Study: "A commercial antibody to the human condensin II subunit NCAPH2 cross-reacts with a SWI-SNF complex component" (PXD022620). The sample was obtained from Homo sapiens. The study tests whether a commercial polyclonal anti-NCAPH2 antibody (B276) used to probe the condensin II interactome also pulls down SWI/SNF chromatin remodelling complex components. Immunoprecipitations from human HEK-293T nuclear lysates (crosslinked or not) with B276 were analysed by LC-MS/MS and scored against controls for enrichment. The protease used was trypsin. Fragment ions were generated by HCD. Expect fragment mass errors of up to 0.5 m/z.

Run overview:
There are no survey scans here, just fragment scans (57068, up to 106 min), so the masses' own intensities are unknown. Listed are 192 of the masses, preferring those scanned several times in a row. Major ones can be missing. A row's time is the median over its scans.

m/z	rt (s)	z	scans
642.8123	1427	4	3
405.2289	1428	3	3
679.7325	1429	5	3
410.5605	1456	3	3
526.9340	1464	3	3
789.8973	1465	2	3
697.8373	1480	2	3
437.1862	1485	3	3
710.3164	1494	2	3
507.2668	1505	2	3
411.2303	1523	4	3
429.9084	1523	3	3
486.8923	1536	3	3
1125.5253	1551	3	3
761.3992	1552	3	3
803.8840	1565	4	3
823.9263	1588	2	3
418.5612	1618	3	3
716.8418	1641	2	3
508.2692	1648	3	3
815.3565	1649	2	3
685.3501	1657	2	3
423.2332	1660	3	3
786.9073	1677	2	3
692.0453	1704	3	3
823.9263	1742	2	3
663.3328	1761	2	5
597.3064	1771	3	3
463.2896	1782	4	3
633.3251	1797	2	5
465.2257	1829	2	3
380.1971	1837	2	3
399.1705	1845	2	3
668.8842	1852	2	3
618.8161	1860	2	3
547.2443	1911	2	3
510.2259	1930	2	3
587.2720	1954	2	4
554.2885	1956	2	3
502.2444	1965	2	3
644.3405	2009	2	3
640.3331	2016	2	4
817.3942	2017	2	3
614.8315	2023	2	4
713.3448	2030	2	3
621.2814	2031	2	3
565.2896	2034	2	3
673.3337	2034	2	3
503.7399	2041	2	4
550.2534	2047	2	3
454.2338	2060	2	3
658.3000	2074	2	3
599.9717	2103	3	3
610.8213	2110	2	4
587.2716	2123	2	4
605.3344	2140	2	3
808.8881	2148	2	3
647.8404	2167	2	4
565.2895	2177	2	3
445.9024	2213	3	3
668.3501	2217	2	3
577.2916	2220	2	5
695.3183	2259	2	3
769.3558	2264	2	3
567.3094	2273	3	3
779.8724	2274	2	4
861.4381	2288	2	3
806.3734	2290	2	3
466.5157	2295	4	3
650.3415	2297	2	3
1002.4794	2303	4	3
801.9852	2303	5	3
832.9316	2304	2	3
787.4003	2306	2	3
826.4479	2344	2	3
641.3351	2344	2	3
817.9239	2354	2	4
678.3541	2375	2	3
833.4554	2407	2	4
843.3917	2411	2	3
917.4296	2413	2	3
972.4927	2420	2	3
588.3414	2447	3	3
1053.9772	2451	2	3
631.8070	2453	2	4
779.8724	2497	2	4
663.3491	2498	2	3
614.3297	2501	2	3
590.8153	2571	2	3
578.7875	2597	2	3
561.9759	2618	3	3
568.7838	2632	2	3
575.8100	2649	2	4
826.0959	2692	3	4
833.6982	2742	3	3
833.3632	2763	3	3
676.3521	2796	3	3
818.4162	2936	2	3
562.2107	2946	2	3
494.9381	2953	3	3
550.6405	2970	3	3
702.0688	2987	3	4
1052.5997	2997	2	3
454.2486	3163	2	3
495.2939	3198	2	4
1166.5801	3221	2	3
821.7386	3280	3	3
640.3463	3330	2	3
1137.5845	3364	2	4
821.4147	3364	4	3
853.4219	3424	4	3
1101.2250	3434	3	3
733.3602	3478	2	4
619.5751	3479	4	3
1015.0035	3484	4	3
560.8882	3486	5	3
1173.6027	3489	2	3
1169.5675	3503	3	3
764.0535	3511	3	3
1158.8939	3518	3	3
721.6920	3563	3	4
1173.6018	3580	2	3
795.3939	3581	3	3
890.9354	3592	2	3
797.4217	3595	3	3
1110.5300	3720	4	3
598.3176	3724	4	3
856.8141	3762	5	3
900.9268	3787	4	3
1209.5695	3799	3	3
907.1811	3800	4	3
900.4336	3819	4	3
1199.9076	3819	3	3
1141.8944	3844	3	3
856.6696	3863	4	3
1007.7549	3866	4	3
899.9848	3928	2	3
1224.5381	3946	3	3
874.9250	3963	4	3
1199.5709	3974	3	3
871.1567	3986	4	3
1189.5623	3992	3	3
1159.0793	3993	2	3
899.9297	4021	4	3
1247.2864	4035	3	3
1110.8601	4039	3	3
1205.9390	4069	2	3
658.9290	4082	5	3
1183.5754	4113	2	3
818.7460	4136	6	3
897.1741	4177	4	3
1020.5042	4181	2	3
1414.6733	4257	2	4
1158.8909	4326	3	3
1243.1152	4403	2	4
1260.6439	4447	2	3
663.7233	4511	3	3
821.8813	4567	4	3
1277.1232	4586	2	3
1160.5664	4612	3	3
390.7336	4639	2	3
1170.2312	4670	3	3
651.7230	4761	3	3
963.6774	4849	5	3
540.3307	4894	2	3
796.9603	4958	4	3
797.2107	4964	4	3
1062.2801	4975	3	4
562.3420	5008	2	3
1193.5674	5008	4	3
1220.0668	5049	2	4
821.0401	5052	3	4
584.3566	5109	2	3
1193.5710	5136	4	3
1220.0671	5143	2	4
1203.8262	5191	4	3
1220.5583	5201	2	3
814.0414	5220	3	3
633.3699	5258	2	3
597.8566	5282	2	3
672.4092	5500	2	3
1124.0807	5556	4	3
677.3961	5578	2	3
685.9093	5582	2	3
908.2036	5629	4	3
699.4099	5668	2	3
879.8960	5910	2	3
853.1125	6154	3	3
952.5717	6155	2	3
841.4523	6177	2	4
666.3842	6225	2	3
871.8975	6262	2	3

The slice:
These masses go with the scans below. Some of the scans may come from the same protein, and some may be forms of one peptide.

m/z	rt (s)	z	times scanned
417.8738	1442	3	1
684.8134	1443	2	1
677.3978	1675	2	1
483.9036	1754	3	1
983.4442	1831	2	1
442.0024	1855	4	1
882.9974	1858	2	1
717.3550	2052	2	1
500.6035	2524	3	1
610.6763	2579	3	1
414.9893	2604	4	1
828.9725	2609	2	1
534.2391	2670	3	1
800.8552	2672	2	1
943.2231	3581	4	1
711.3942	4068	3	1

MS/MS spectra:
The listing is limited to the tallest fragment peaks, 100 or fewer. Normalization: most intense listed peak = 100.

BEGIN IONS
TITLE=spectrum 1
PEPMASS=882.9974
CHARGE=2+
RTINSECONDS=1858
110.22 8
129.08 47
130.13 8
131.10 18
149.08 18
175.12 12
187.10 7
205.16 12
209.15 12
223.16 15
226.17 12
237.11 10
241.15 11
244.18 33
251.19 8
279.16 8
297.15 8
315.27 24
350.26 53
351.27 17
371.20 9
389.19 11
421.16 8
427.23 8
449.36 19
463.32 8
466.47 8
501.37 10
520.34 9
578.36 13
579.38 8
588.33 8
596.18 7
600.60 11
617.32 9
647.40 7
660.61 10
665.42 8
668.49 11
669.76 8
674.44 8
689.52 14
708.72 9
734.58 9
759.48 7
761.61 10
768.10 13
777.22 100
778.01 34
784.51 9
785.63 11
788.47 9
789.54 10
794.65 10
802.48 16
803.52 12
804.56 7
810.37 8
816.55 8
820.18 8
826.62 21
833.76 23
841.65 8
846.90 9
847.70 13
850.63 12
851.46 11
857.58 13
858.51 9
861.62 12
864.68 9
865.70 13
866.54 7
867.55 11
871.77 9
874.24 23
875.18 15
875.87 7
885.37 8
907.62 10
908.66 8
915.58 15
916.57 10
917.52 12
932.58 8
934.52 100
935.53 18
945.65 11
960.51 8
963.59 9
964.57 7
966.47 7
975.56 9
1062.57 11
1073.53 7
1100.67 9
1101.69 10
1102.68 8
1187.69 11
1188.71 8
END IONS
Proposed sequence: VIHVESGKILTGTDAPK (prob. 99%)
What each peak is: 110.22 immonium H | 129.08 y1-H2O | 226.17 y2-H2O | 244.18 y2 | 297.15 y3-H2O | 315.27 y3 | 350.26 b3 | 351.27 b3 isotope | 449.36 b4 | 578.36 b5 | 588.33 y6 | 647.40 b6-H2O | 665.42 b6 | 689.52 y7 | 777.22 y15 2+ | 784.51 y8-H2O | 802.48 y8 | 833.76 y16 2+ | 850.63 b8 | 874.24 prec-H2O 2+ | 915.58 y9 | 916.57 y9 isotope | 945.65 b9-H2O | 963.59 b9 | 1100.67 y11 | 1187.69 y12 | 1188.71 y12 isotope

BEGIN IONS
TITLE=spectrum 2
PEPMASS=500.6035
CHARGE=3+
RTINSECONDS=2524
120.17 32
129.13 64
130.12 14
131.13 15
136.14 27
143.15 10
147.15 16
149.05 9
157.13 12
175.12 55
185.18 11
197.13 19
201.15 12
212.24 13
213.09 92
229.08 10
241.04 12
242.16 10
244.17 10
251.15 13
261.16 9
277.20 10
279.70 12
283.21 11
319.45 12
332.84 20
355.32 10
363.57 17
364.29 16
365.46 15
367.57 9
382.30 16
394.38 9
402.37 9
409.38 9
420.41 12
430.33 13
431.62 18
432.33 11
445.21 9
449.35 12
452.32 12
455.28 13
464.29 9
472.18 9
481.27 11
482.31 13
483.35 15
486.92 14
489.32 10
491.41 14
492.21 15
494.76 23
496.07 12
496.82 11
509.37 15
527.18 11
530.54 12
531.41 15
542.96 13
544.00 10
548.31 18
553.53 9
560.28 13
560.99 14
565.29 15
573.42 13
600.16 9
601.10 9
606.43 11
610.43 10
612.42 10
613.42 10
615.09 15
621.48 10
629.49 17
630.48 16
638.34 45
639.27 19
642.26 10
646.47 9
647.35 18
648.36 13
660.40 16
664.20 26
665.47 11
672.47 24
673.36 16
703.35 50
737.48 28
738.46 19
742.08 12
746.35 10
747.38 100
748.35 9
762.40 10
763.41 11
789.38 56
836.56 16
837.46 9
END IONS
Proposed sequence: [-17.0265]-QLRQEVVVCMRR (prob. 90%)
What each peak is: 175.12 y1 | 197.13 a2 | 382.30 y6 2+ | 509.37 b4 | 560.28 y9 2+ | 565.29 y4 | 638.34 b5 or y10 2+ | 664.20 y5 | 737.48 b6 | 763.41 y6 | 836.56 b7 | 837.46 b7 isotope

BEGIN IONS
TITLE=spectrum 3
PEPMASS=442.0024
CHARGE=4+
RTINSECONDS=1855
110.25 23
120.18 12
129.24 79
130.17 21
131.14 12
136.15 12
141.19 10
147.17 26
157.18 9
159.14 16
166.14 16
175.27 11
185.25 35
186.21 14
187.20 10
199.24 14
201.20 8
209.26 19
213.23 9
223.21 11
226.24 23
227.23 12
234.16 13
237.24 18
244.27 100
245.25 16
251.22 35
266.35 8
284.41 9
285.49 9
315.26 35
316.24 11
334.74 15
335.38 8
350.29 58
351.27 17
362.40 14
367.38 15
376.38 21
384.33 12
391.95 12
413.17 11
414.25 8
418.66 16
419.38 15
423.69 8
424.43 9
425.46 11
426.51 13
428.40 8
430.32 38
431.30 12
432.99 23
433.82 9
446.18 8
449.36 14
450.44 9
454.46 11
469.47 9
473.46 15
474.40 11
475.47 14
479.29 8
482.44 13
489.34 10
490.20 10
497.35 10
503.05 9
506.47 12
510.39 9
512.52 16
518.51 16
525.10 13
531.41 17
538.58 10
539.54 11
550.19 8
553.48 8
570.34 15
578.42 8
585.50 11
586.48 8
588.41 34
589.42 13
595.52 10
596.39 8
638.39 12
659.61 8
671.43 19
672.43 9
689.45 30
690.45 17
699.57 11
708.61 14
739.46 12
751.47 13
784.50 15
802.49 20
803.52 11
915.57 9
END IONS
The same neutral mass as scan 1, in a different charge state and at about the same time. Shared peaks include scan 1's b4, b5, y2, y3, y6, y7, y8 and y9.
Proposed sequence: VIHVESGKILTGTDAPK (prob. 99%)
What each peak is: 110.25 immonium H | 129.24 y1-H2O | 147.17 y1 | 185.25 a2 | 213.23 b2 | 226.24 y2-H2O | 244.27 y2 | 315.26 y3 | 350.29 b3 | 351.27 b3 isotope | 430.32 y4 | 431.30 y4 isotope | 449.36 b4 | 482.44 b9 2+ | 531.41 y5 | 570.34 y6-H2O | 578.42 b5 | 588.41 y6 | 671.43 y7-H2O | 689.45 y7 | 690.45 y7 isotope | 708.61 y14 2+ | 802.49 y8 | 803.52 y8 isotope | 915.57 y9

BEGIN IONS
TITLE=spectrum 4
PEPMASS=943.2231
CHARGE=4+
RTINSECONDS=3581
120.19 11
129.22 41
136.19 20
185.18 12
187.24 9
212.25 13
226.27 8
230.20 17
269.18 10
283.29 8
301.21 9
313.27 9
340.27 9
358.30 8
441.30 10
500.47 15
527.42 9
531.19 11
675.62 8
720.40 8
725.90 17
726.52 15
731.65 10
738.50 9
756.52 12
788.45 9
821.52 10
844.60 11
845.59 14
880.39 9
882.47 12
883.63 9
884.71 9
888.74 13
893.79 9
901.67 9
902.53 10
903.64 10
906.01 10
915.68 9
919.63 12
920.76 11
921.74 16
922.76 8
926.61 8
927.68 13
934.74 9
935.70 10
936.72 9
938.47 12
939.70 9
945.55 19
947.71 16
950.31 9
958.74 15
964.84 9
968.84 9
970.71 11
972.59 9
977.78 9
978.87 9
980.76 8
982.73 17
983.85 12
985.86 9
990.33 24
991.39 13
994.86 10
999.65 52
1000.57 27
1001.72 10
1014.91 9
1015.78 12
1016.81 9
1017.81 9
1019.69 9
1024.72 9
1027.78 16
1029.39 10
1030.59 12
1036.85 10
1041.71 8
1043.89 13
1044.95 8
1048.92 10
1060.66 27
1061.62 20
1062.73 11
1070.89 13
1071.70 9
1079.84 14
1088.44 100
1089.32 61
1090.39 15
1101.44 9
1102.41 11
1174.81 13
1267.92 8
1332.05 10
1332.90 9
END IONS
Proposed sequence: GATGATTTIYAVEADGDPNAGFEKN[+0.9840]KEPGEIQYLIK (prob. 40%); else GATGATTTIYAVEADGDPNAGFEKNKEPGEIQ[+0.9840]YLIK (prob. 30%); else GATGATTTIYAVEADGDPNAGFEKNKEPGEIQYLIK isolated at M+1 (prob. 15%); else GATGATTTIYAVEADGDPN[+0.9840]AGFEKNKEPGEIQYLIK (prob. 5%)
Deamidation and a 13C precursor both add about 1 Da.
What each peak is for the first candidate: 120.19 immonium F | 129.22 b2 | 136.19 immonium Y | 230.20 b3 | 340.27 b5-H2O | 358.30 b5 | 441.30 b6-H2O | 845.59 y14 2+ or y23 3+ | 945.55 y8-H2O or y26 3+ | 999.65 y27 3+ | 1060.66 y9 | 1061.62 y9 isotope | 1088.44 y19 2+ | 1174.81 y21 2+ | 1267.92 y23 2+

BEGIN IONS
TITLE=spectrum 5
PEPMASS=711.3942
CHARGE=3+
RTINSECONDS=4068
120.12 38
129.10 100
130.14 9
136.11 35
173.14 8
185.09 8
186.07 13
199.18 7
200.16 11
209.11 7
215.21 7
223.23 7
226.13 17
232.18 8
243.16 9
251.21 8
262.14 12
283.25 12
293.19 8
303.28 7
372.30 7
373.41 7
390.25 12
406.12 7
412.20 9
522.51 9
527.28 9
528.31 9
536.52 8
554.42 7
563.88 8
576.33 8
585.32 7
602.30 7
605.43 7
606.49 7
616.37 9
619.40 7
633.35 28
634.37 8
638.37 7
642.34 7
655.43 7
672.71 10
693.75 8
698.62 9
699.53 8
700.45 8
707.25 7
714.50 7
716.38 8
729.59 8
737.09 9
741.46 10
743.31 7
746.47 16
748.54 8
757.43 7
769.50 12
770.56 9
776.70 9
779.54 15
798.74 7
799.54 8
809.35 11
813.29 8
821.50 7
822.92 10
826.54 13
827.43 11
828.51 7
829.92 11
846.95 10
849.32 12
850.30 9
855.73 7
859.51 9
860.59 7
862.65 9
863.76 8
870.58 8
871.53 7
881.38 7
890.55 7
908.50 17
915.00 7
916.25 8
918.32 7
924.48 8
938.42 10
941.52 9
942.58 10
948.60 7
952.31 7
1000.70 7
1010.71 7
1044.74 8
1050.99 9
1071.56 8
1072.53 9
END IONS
Proposed sequence: SGKFNVLLTTYEYIIKDK (prob. 99%)
What each peak is: 120.12 immonium F | 129.10 y1-H2O | 136.11 immonium Y | 262.14 y2 | 372.30 y3-H2O | 390.25 y3 | 536.52 y8 2+ | 616.37 y5 | 633.35 b6 | 634.37 b6 isotope | 746.47 b7 | 779.54 y6 | 859.51 b8 | 890.55 y7-H2O | 908.50 y7 | 942.58 b9-H2O | 1071.56 y8

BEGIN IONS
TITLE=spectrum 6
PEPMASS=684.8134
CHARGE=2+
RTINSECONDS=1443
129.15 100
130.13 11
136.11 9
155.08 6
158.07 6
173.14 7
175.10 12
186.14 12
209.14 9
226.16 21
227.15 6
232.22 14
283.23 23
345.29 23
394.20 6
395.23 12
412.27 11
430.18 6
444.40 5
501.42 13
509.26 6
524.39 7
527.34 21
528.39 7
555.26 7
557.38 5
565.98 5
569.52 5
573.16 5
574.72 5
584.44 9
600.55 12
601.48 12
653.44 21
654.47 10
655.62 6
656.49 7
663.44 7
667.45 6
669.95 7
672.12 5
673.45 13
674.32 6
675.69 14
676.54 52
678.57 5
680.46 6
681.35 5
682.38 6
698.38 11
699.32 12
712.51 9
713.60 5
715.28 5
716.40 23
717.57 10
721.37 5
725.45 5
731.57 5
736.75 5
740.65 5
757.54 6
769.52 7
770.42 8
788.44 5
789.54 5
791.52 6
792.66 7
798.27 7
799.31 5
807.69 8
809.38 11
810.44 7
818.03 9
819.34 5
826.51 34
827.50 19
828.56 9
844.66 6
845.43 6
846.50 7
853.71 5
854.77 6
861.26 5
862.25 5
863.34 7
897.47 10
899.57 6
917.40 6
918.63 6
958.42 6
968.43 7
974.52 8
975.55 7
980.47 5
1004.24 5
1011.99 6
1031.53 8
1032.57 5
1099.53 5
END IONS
Proposed sequence: RLMAEDEEGYR (prob. 99%)
What each peak is: 129.15 a1 | 136.11 immonium Y | 175.10 y1 | 395.23 y3 | 444.40 a4 | 524.39 y4 | 584.44 b5-NH3 | 653.44 y5 | 654.47 y5 isotope | 675.69 prec-H2O 2+ | 698.38 b6-H2O | 699.32 b6-NH3 | 716.40 b6 | 717.57 b6 isotope | 897.47 y7 | 968.43 y8 | 974.52 b8 | 1031.53 b9 | 1032.57 b9 isotope | 1099.53 y9

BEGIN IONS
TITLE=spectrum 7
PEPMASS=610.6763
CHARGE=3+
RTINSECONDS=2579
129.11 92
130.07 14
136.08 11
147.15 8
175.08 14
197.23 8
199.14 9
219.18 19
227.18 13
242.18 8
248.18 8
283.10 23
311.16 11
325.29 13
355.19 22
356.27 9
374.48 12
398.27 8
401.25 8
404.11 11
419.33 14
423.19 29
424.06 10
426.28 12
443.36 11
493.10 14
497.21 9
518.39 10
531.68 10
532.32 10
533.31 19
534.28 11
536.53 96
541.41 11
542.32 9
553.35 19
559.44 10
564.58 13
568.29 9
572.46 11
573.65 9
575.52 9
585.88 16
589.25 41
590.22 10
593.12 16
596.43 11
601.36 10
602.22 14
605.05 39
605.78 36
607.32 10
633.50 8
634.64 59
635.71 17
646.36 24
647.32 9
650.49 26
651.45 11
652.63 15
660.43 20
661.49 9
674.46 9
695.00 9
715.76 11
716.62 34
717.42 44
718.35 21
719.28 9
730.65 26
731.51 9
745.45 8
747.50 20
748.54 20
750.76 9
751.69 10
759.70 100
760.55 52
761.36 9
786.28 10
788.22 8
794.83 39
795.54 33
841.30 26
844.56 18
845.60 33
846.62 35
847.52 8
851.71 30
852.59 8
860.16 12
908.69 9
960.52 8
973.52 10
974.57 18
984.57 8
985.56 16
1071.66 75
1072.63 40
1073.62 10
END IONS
Proposed sequence: KLEAFAVPEKALEQTR (prob. 99%)
What each peak is: 175.08 y1 | 242.18 b2 | 404.11 y3 | 533.31 y4 | 536.53 y9 2+ | 585.88 y10 2+ | 589.25 b5 | 590.22 b5 isotope | 593.12 b11 2+ | 605.05 prec-H2O 3+ | 646.36 y5 | 647.32 y5 isotope | 660.43 b6 | 661.49 b6 isotope | 695.00 y12 2+ | 717.42 y6 | 718.35 y6 isotope | 730.65 y13 2+ | 759.70 b7 | 760.55 b7 isotope | 794.83 y14 2+ | 845.60 y7 | 851.71 y15 2+ | 974.57 y8 | 985.56 b9 | 1071.66 y9 | 1072.63 y9 isotope

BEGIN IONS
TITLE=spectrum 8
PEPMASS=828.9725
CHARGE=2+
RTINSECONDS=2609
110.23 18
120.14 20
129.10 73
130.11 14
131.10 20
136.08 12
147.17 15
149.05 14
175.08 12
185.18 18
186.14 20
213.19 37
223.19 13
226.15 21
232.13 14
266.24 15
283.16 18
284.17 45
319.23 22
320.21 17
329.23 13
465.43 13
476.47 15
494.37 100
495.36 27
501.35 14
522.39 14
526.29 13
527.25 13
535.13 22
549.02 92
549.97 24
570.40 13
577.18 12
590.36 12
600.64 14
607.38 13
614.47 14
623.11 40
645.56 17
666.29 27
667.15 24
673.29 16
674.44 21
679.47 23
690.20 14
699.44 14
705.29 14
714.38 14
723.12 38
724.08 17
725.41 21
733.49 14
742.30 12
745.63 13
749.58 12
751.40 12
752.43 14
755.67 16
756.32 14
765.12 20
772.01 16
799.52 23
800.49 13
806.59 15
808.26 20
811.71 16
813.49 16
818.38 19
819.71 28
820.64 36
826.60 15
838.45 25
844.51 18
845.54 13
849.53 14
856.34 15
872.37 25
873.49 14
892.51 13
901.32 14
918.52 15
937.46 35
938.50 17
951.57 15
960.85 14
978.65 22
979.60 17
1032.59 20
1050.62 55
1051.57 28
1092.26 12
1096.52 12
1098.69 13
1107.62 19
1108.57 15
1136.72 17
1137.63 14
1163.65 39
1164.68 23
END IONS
Proposed sequence: LVISHEEELIPLHK (prob. 99%)
What each peak is: 110.23 immonium H | 129.10 y1-H2O | 147.17 y1 | 185.18 a2 | 213.19 b2 | 284.17 y2 | 494.37 y4 | 495.36 y4 isotope | 522.39 a5 | 590.36 y5-NH3 | 607.38 y5 | 623.11 y10 2+ | 679.47 b6 | 723.12 y12 2+ | 849.53 y7 | 937.46 b8 | 938.50 b8 isotope | 978.65 y8 | 979.60 y8 isotope | 1032.59 b9-H2O | 1050.62 b9 | 1051.57 b9 isotope | 1107.62 y9 | 1108.57 y9 isotope | 1163.65 b10 | 1164.68 b10 isotope

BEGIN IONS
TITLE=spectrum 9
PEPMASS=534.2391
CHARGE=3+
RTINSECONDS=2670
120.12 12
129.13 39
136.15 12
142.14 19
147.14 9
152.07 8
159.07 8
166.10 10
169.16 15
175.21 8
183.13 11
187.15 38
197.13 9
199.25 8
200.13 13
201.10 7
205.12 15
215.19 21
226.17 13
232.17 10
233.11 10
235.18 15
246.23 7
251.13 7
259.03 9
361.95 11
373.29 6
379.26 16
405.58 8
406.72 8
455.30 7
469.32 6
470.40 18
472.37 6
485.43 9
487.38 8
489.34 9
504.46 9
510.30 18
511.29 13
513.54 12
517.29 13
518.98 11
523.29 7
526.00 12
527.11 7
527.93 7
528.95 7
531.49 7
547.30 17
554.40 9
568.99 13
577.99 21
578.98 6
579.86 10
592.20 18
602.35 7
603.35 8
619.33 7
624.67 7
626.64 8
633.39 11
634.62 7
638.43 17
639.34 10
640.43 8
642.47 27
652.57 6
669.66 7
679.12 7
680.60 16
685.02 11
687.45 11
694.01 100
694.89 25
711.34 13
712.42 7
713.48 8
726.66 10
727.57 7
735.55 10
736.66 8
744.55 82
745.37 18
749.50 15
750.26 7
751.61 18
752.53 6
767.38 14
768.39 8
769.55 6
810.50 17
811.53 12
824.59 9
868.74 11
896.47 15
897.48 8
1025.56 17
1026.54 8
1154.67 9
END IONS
Proposed sequence: LTCEEEEEKMFGR (prob. 90%)
What each peak is: 120.12 immonium F | 175.21 y1 | 187.15 a2 | 197.13 b2-H2O | 215.19 b2 | 232.17 y2 | 379.26 y3 | 510.30 y4 | 513.54 y8 2+ | 577.99 y9 2+ | 638.43 y5 | 642.47 y10 2+ | 694.01 y11 2+ | 744.55 y12 2+ | 767.38 y6 | 768.39 y6 isotope | 896.47 y7 | 897.48 y7 isotope | 1025.56 y8 | 1026.54 y8 isotope | 1154.67 y9

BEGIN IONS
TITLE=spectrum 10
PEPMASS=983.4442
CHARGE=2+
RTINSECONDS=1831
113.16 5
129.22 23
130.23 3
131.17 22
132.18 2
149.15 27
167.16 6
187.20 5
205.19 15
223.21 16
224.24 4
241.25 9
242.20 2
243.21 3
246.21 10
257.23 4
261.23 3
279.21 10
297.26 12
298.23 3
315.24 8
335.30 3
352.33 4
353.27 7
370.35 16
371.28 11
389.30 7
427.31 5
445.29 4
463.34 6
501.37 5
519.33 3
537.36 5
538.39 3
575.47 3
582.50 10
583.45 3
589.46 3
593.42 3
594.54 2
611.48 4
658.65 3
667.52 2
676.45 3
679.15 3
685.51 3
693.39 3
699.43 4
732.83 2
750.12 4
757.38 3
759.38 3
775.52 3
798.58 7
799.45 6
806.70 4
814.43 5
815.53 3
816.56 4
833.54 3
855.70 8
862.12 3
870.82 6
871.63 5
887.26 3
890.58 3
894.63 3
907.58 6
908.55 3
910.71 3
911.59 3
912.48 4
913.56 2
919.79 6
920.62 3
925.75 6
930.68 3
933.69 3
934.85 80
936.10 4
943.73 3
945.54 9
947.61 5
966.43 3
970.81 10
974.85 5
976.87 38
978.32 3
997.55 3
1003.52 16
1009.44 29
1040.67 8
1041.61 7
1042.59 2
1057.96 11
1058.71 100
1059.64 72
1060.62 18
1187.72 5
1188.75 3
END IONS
Proposed sequence: KKIPDPDS[+79.9663]DDVSEVDAR (prob. 60%); else KKIPDPDSDDVS[+79.9663]EVDAR (prob. 10%)
The peaks do not settle the modification site.
What each peak is for the first candidate: 246.21 y2 | 257.23 b2 | 352.33 b3-H2O | 353.27 b3-NH3 | 370.35 b3 | 582.50 b5 | 583.45 b5 isotope | 589.46 y5 | 676.45 y6 | 775.52 y7 | 855.70 y15 2+ | 890.58 y8 | 934.85 prec-H3PO4 2+

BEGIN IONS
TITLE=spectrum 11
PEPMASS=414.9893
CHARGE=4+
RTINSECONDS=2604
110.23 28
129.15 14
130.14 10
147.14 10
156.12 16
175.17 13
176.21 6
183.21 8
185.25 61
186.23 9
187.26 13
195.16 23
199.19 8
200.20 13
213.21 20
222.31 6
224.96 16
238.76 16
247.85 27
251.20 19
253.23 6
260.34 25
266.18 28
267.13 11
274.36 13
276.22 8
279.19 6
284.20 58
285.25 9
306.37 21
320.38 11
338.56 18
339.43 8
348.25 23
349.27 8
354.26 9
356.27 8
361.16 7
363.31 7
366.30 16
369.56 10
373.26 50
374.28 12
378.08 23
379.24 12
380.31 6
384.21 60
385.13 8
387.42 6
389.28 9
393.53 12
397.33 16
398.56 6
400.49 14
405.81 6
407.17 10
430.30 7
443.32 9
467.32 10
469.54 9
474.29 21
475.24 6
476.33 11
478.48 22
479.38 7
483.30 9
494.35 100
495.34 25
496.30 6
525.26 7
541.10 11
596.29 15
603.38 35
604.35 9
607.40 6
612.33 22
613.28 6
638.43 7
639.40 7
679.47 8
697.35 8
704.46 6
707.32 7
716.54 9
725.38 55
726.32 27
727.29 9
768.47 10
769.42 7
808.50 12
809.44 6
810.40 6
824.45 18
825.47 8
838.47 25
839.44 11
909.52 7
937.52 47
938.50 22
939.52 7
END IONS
The same neutral mass as scan 8, in a different charge state and at about the same time. Shared peaks include that scan's b2, b6, b8, y1, y2, y4 and y5.
Proposed sequence: LVISHEEELIPLHK (prob. 99%)
What each peak is: 110.23 immonium H | 129.15 y1-H2O | 147.14 y1 | 185.25 a2 | 195.16 b2-H2O | 213.21 b2 | 247.85 y4 2+ | 266.18 y2-H2O | 284.20 y2 | 397.33 y3 | 469.54 b8 2+ | 494.35 y4 | 495.34 y4 isotope | 607.40 y5 | 679.47 b6 | 808.50 b7 | 809.44 b7 isotope | 937.52 b8 | 938.50 b8 isotope

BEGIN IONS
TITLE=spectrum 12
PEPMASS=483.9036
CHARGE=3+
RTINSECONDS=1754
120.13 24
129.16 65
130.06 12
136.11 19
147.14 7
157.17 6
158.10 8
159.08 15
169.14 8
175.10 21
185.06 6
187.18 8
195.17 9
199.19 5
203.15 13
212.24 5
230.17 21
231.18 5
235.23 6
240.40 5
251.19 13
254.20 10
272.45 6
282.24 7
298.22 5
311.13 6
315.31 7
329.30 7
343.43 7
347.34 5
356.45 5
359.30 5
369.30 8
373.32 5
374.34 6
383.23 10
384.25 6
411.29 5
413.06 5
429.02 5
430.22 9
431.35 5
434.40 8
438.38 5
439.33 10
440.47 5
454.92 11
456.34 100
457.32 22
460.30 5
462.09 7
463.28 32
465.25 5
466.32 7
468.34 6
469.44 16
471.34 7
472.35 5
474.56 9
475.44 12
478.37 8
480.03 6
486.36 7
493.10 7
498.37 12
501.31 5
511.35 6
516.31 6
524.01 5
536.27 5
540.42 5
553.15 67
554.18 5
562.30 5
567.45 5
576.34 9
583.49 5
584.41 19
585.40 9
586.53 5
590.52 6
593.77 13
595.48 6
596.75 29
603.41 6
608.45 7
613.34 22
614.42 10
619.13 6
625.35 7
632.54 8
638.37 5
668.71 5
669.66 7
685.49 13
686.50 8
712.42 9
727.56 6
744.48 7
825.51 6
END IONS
Proposed sequence: WKYM[+15.9949]IVDEGHR (prob. 99%)
What each peak is: 136.11 immonium Y | 159.08 immonium W | 175.10 y1 | 315.31 b2 | 369.30 y3 | 498.37 y4 | 613.34 y5 | 614.42 y5 isotope | 625.35 b4 | 632.54 y10 2+ | 712.42 y6 | 825.51 y7

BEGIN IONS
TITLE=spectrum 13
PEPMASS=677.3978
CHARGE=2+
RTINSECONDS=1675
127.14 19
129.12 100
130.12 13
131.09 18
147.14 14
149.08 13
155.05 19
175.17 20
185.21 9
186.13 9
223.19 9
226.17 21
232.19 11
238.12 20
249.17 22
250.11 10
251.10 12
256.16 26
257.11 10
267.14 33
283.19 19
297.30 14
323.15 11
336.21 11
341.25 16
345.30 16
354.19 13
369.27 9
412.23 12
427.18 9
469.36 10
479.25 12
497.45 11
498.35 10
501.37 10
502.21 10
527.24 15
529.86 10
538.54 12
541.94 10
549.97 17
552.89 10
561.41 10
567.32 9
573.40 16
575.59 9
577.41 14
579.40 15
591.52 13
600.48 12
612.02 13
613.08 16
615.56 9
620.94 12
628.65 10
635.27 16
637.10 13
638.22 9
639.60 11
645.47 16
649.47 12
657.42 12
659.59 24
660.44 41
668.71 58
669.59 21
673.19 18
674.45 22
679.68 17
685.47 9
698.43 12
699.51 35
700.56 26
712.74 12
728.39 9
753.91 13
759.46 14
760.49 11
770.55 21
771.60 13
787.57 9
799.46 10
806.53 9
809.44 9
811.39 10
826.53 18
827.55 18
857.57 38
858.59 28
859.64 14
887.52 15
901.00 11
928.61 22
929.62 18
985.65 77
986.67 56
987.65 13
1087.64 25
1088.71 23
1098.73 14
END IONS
Proposed sequence: GPTLGASAPVTVKR (prob. 99%)
What each peak is: 127.14 a2 | 155.05 b2 | 175.17 y1 | 238.12 b3-H2O | 256.16 b3 | 341.25 a4 | 369.27 b4 | 469.36 a6 | 479.25 b6-H2O | 497.45 b6 | 668.71 prec-H2O 2+ | 699.51 y6 | 770.55 y7 | 771.60 y7 isotope | 857.57 y8 | 928.61 y9 | 985.65 y10 | 986.67 y10 isotope | 1098.73 y11

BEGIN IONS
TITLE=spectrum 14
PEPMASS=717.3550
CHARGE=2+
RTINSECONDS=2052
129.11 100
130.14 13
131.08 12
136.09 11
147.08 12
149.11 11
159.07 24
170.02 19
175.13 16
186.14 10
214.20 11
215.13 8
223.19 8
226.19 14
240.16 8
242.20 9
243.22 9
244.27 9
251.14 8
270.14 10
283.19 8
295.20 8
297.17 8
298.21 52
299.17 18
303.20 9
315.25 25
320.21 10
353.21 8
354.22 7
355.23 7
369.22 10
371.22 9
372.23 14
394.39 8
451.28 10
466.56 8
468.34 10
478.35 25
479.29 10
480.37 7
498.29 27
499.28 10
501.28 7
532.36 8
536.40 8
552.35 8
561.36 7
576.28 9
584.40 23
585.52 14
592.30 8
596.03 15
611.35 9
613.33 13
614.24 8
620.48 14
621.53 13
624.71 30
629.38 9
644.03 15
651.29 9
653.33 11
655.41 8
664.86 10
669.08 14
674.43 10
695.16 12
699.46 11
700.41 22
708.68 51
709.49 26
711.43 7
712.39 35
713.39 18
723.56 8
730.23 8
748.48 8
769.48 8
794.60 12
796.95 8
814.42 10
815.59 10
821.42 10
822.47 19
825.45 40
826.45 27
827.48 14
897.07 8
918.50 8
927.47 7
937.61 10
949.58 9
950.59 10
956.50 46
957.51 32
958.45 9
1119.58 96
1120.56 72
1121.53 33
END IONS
Compared with scan 12, this peptide measures about 15.99 Da lighter. The peaks in common include that scan's b2, y1, y3, y4, y5, y6 and y7. Shifted by that mass, divided by the ion's charge: scan 12's y10 2+ to 624.71.
Proposed sequence: WKYMIVDEGHR (prob. 99%)
What each peak is: 136.09 immonium Y | 175.13 y1 | 295.20 y2-NH3 | 297.17 b2-H2O | 298.21 b2-NH3 | 315.25 b2 | 369.22 y3 | 478.35 b3 | 479.29 b3 isotope | 498.29 y4 | 499.28 y4 isotope | 592.30 b4-NH3 | 613.33 y5 | 624.71 y10 2+ | 708.68 prec-H2O 2+ | 712.39 y6 | 713.39 y6 isotope | 821.42 b6 | 825.45 y7 | 826.45 y7 isotope | 918.50 b7-H2O | 956.50 y8 | 957.51 y8 isotope | 1119.58 y9 | 1120.56 y9 isotope

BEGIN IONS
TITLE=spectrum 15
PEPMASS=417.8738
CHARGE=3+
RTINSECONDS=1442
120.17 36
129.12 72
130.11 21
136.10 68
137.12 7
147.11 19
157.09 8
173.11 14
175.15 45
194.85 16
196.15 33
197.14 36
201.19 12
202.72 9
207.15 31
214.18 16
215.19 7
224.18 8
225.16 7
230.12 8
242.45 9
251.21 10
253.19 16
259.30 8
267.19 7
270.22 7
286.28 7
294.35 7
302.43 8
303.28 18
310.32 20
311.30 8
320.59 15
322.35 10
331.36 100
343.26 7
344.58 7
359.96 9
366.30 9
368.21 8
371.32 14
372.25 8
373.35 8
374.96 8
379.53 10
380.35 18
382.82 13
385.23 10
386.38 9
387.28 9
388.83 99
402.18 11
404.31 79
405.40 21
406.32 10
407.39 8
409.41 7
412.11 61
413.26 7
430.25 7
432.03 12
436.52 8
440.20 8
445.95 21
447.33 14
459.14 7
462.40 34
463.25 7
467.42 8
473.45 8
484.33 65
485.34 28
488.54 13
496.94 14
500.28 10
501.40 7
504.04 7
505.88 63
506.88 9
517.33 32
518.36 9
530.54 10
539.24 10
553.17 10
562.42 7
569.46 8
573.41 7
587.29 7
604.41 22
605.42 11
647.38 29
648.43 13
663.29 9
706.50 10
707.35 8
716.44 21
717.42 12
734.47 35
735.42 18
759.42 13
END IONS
Proposed sequence: QISFN[+0.9840]GSEGRR (prob. 60%); else QISFNGSEGR[+0.9840]R (prob. 30%)
The peaks do not settle the modification site.
What each peak is for the first candidate: 120.17 immonium F | 175.15 y1 | 214.18 a2 | 224.18 b2-H2O | 331.36 y2 or y6 2+ | 368.21 b7 2+ | 388.83 y7 2+ | 412.11 prec-H2O 3+ | 462.40 y8 2+ | 505.88 y9 2+ | 517.33 y4 | 518.36 y4 isotope | 539.24 b10 2+ | 562.42 y10 2+ | 604.41 y5 | 605.42 y5 isotope

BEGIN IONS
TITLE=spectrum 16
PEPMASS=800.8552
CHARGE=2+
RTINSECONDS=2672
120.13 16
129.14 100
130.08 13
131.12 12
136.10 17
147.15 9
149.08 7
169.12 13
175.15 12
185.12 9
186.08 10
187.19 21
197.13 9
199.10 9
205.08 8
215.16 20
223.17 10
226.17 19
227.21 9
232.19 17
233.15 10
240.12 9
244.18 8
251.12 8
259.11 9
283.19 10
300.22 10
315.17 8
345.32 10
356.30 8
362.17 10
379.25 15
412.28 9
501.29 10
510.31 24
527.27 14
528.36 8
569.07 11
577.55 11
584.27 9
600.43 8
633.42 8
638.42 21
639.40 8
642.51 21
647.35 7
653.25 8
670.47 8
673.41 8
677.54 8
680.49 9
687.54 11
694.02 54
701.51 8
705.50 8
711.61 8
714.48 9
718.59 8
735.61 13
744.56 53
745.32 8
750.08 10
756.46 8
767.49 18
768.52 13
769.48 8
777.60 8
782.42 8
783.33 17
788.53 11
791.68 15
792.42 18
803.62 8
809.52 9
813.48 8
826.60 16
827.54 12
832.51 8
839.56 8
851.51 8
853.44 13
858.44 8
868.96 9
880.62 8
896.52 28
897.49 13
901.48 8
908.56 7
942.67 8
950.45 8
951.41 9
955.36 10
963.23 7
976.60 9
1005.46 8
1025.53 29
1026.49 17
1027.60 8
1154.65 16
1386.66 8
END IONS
The same neutral mass as scan 9, in a different charge state and at about the same time. Recurring here: that scan's y5, y6, y7, y8, y9, y10 2+, y11 2+ and y12 2+.
Proposed sequence: LTCEEEEEKMFGR (prob. 90%)
What each peak is: 120.13 immonium F | 175.15 y1 | 187.19 a2 | 197.13 b2-H2O | 215.16 b2 | 232.19 y2 | 300.22 b3-H2O | 379.25 y3 | 510.31 y4 | 633.42 y10-H2O 2+ | 638.42 y5 | 639.40 y5 isotope | 642.51 y10 2+ | 694.02 y11 2+ | 744.56 y12 2+ | 767.49 y6 | 896.52 y7 | 897.49 y7 isotope | 1025.53 y8 | 1026.49 y8 isotope | 1154.65 y9 | 1386.66 y11

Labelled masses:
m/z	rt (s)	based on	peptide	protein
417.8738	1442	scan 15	QISFN[+0.9840]GSEGRR (site uncertain)	CHD1
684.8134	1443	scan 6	RLMAEDEEGYR	SMARCA4 (or a close relative)
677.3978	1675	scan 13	GPTLGASAPVTVKR	MSL2
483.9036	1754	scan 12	WKYM[+15.9949]IVDEGHR	SMARCA4 (or a close relative)
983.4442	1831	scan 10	KKIPDPDS[+79.9663]DDVSEVDAR (uncertain)	SMARCA4, if the peptide is right
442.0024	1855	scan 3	VIHVESGKILTGTDAPK	SMARCA4
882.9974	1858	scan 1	VIHVESGKILTGTDAPK	SMARCA4
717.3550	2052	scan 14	WKYMIVDEGHR	SMARCA4 (or a close relative)
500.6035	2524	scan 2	[-17.0265]-QLRQEVVVCMRR	SMARCA4
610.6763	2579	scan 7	KLEAFAVPEKALEQTR	MSL2
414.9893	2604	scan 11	LVISHEEELIPLHK	CHD1
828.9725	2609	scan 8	LVISHEEELIPLHK	CHD1
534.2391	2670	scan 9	LTCEEEEEKMFGR	SMARCA4
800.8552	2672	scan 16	LTCEEEEEKMFGR	SMARCA4
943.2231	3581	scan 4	GATGATTTIYAVEADGDPNAGFEKN[+0.9840]KEPGEIQYLIK (uncertain)	CHD1
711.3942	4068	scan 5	SGKFNVLLTTYEYIIKDK	SMARCA4 (or a close relative)

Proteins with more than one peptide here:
- Scans 1, 2, 3, 5, 6, 9, 12, 14 and 16: 6 peptides of SWI/SNF-related matrix-associated actin-dependent regulator of chromatin subfamily A member 4 (SMARCA4, P51532). These scans cover residues 415-426, 529-539, 619-635, 850-867, 875-885 and 1357-1369 of its 1647 residues. 3 of the peptides could also come from a close relative. Scan 10 may belong here too.
- Scans 4, 8, 11 and 15: 3 peptides of Chromodomain-helicase-DNA-binding protein 1 (CHD1, O14646). These scans cover residues 286-321, 1079-1089 and 1213-1226 of its 1710 residues.
- Scans 7 and 13: 2 peptides of E3 ubiquitin-protein ligase MSL2 (MSL2, Q9HCI7). These scans cover residues 363-376 and 509-524 of its 577 residues.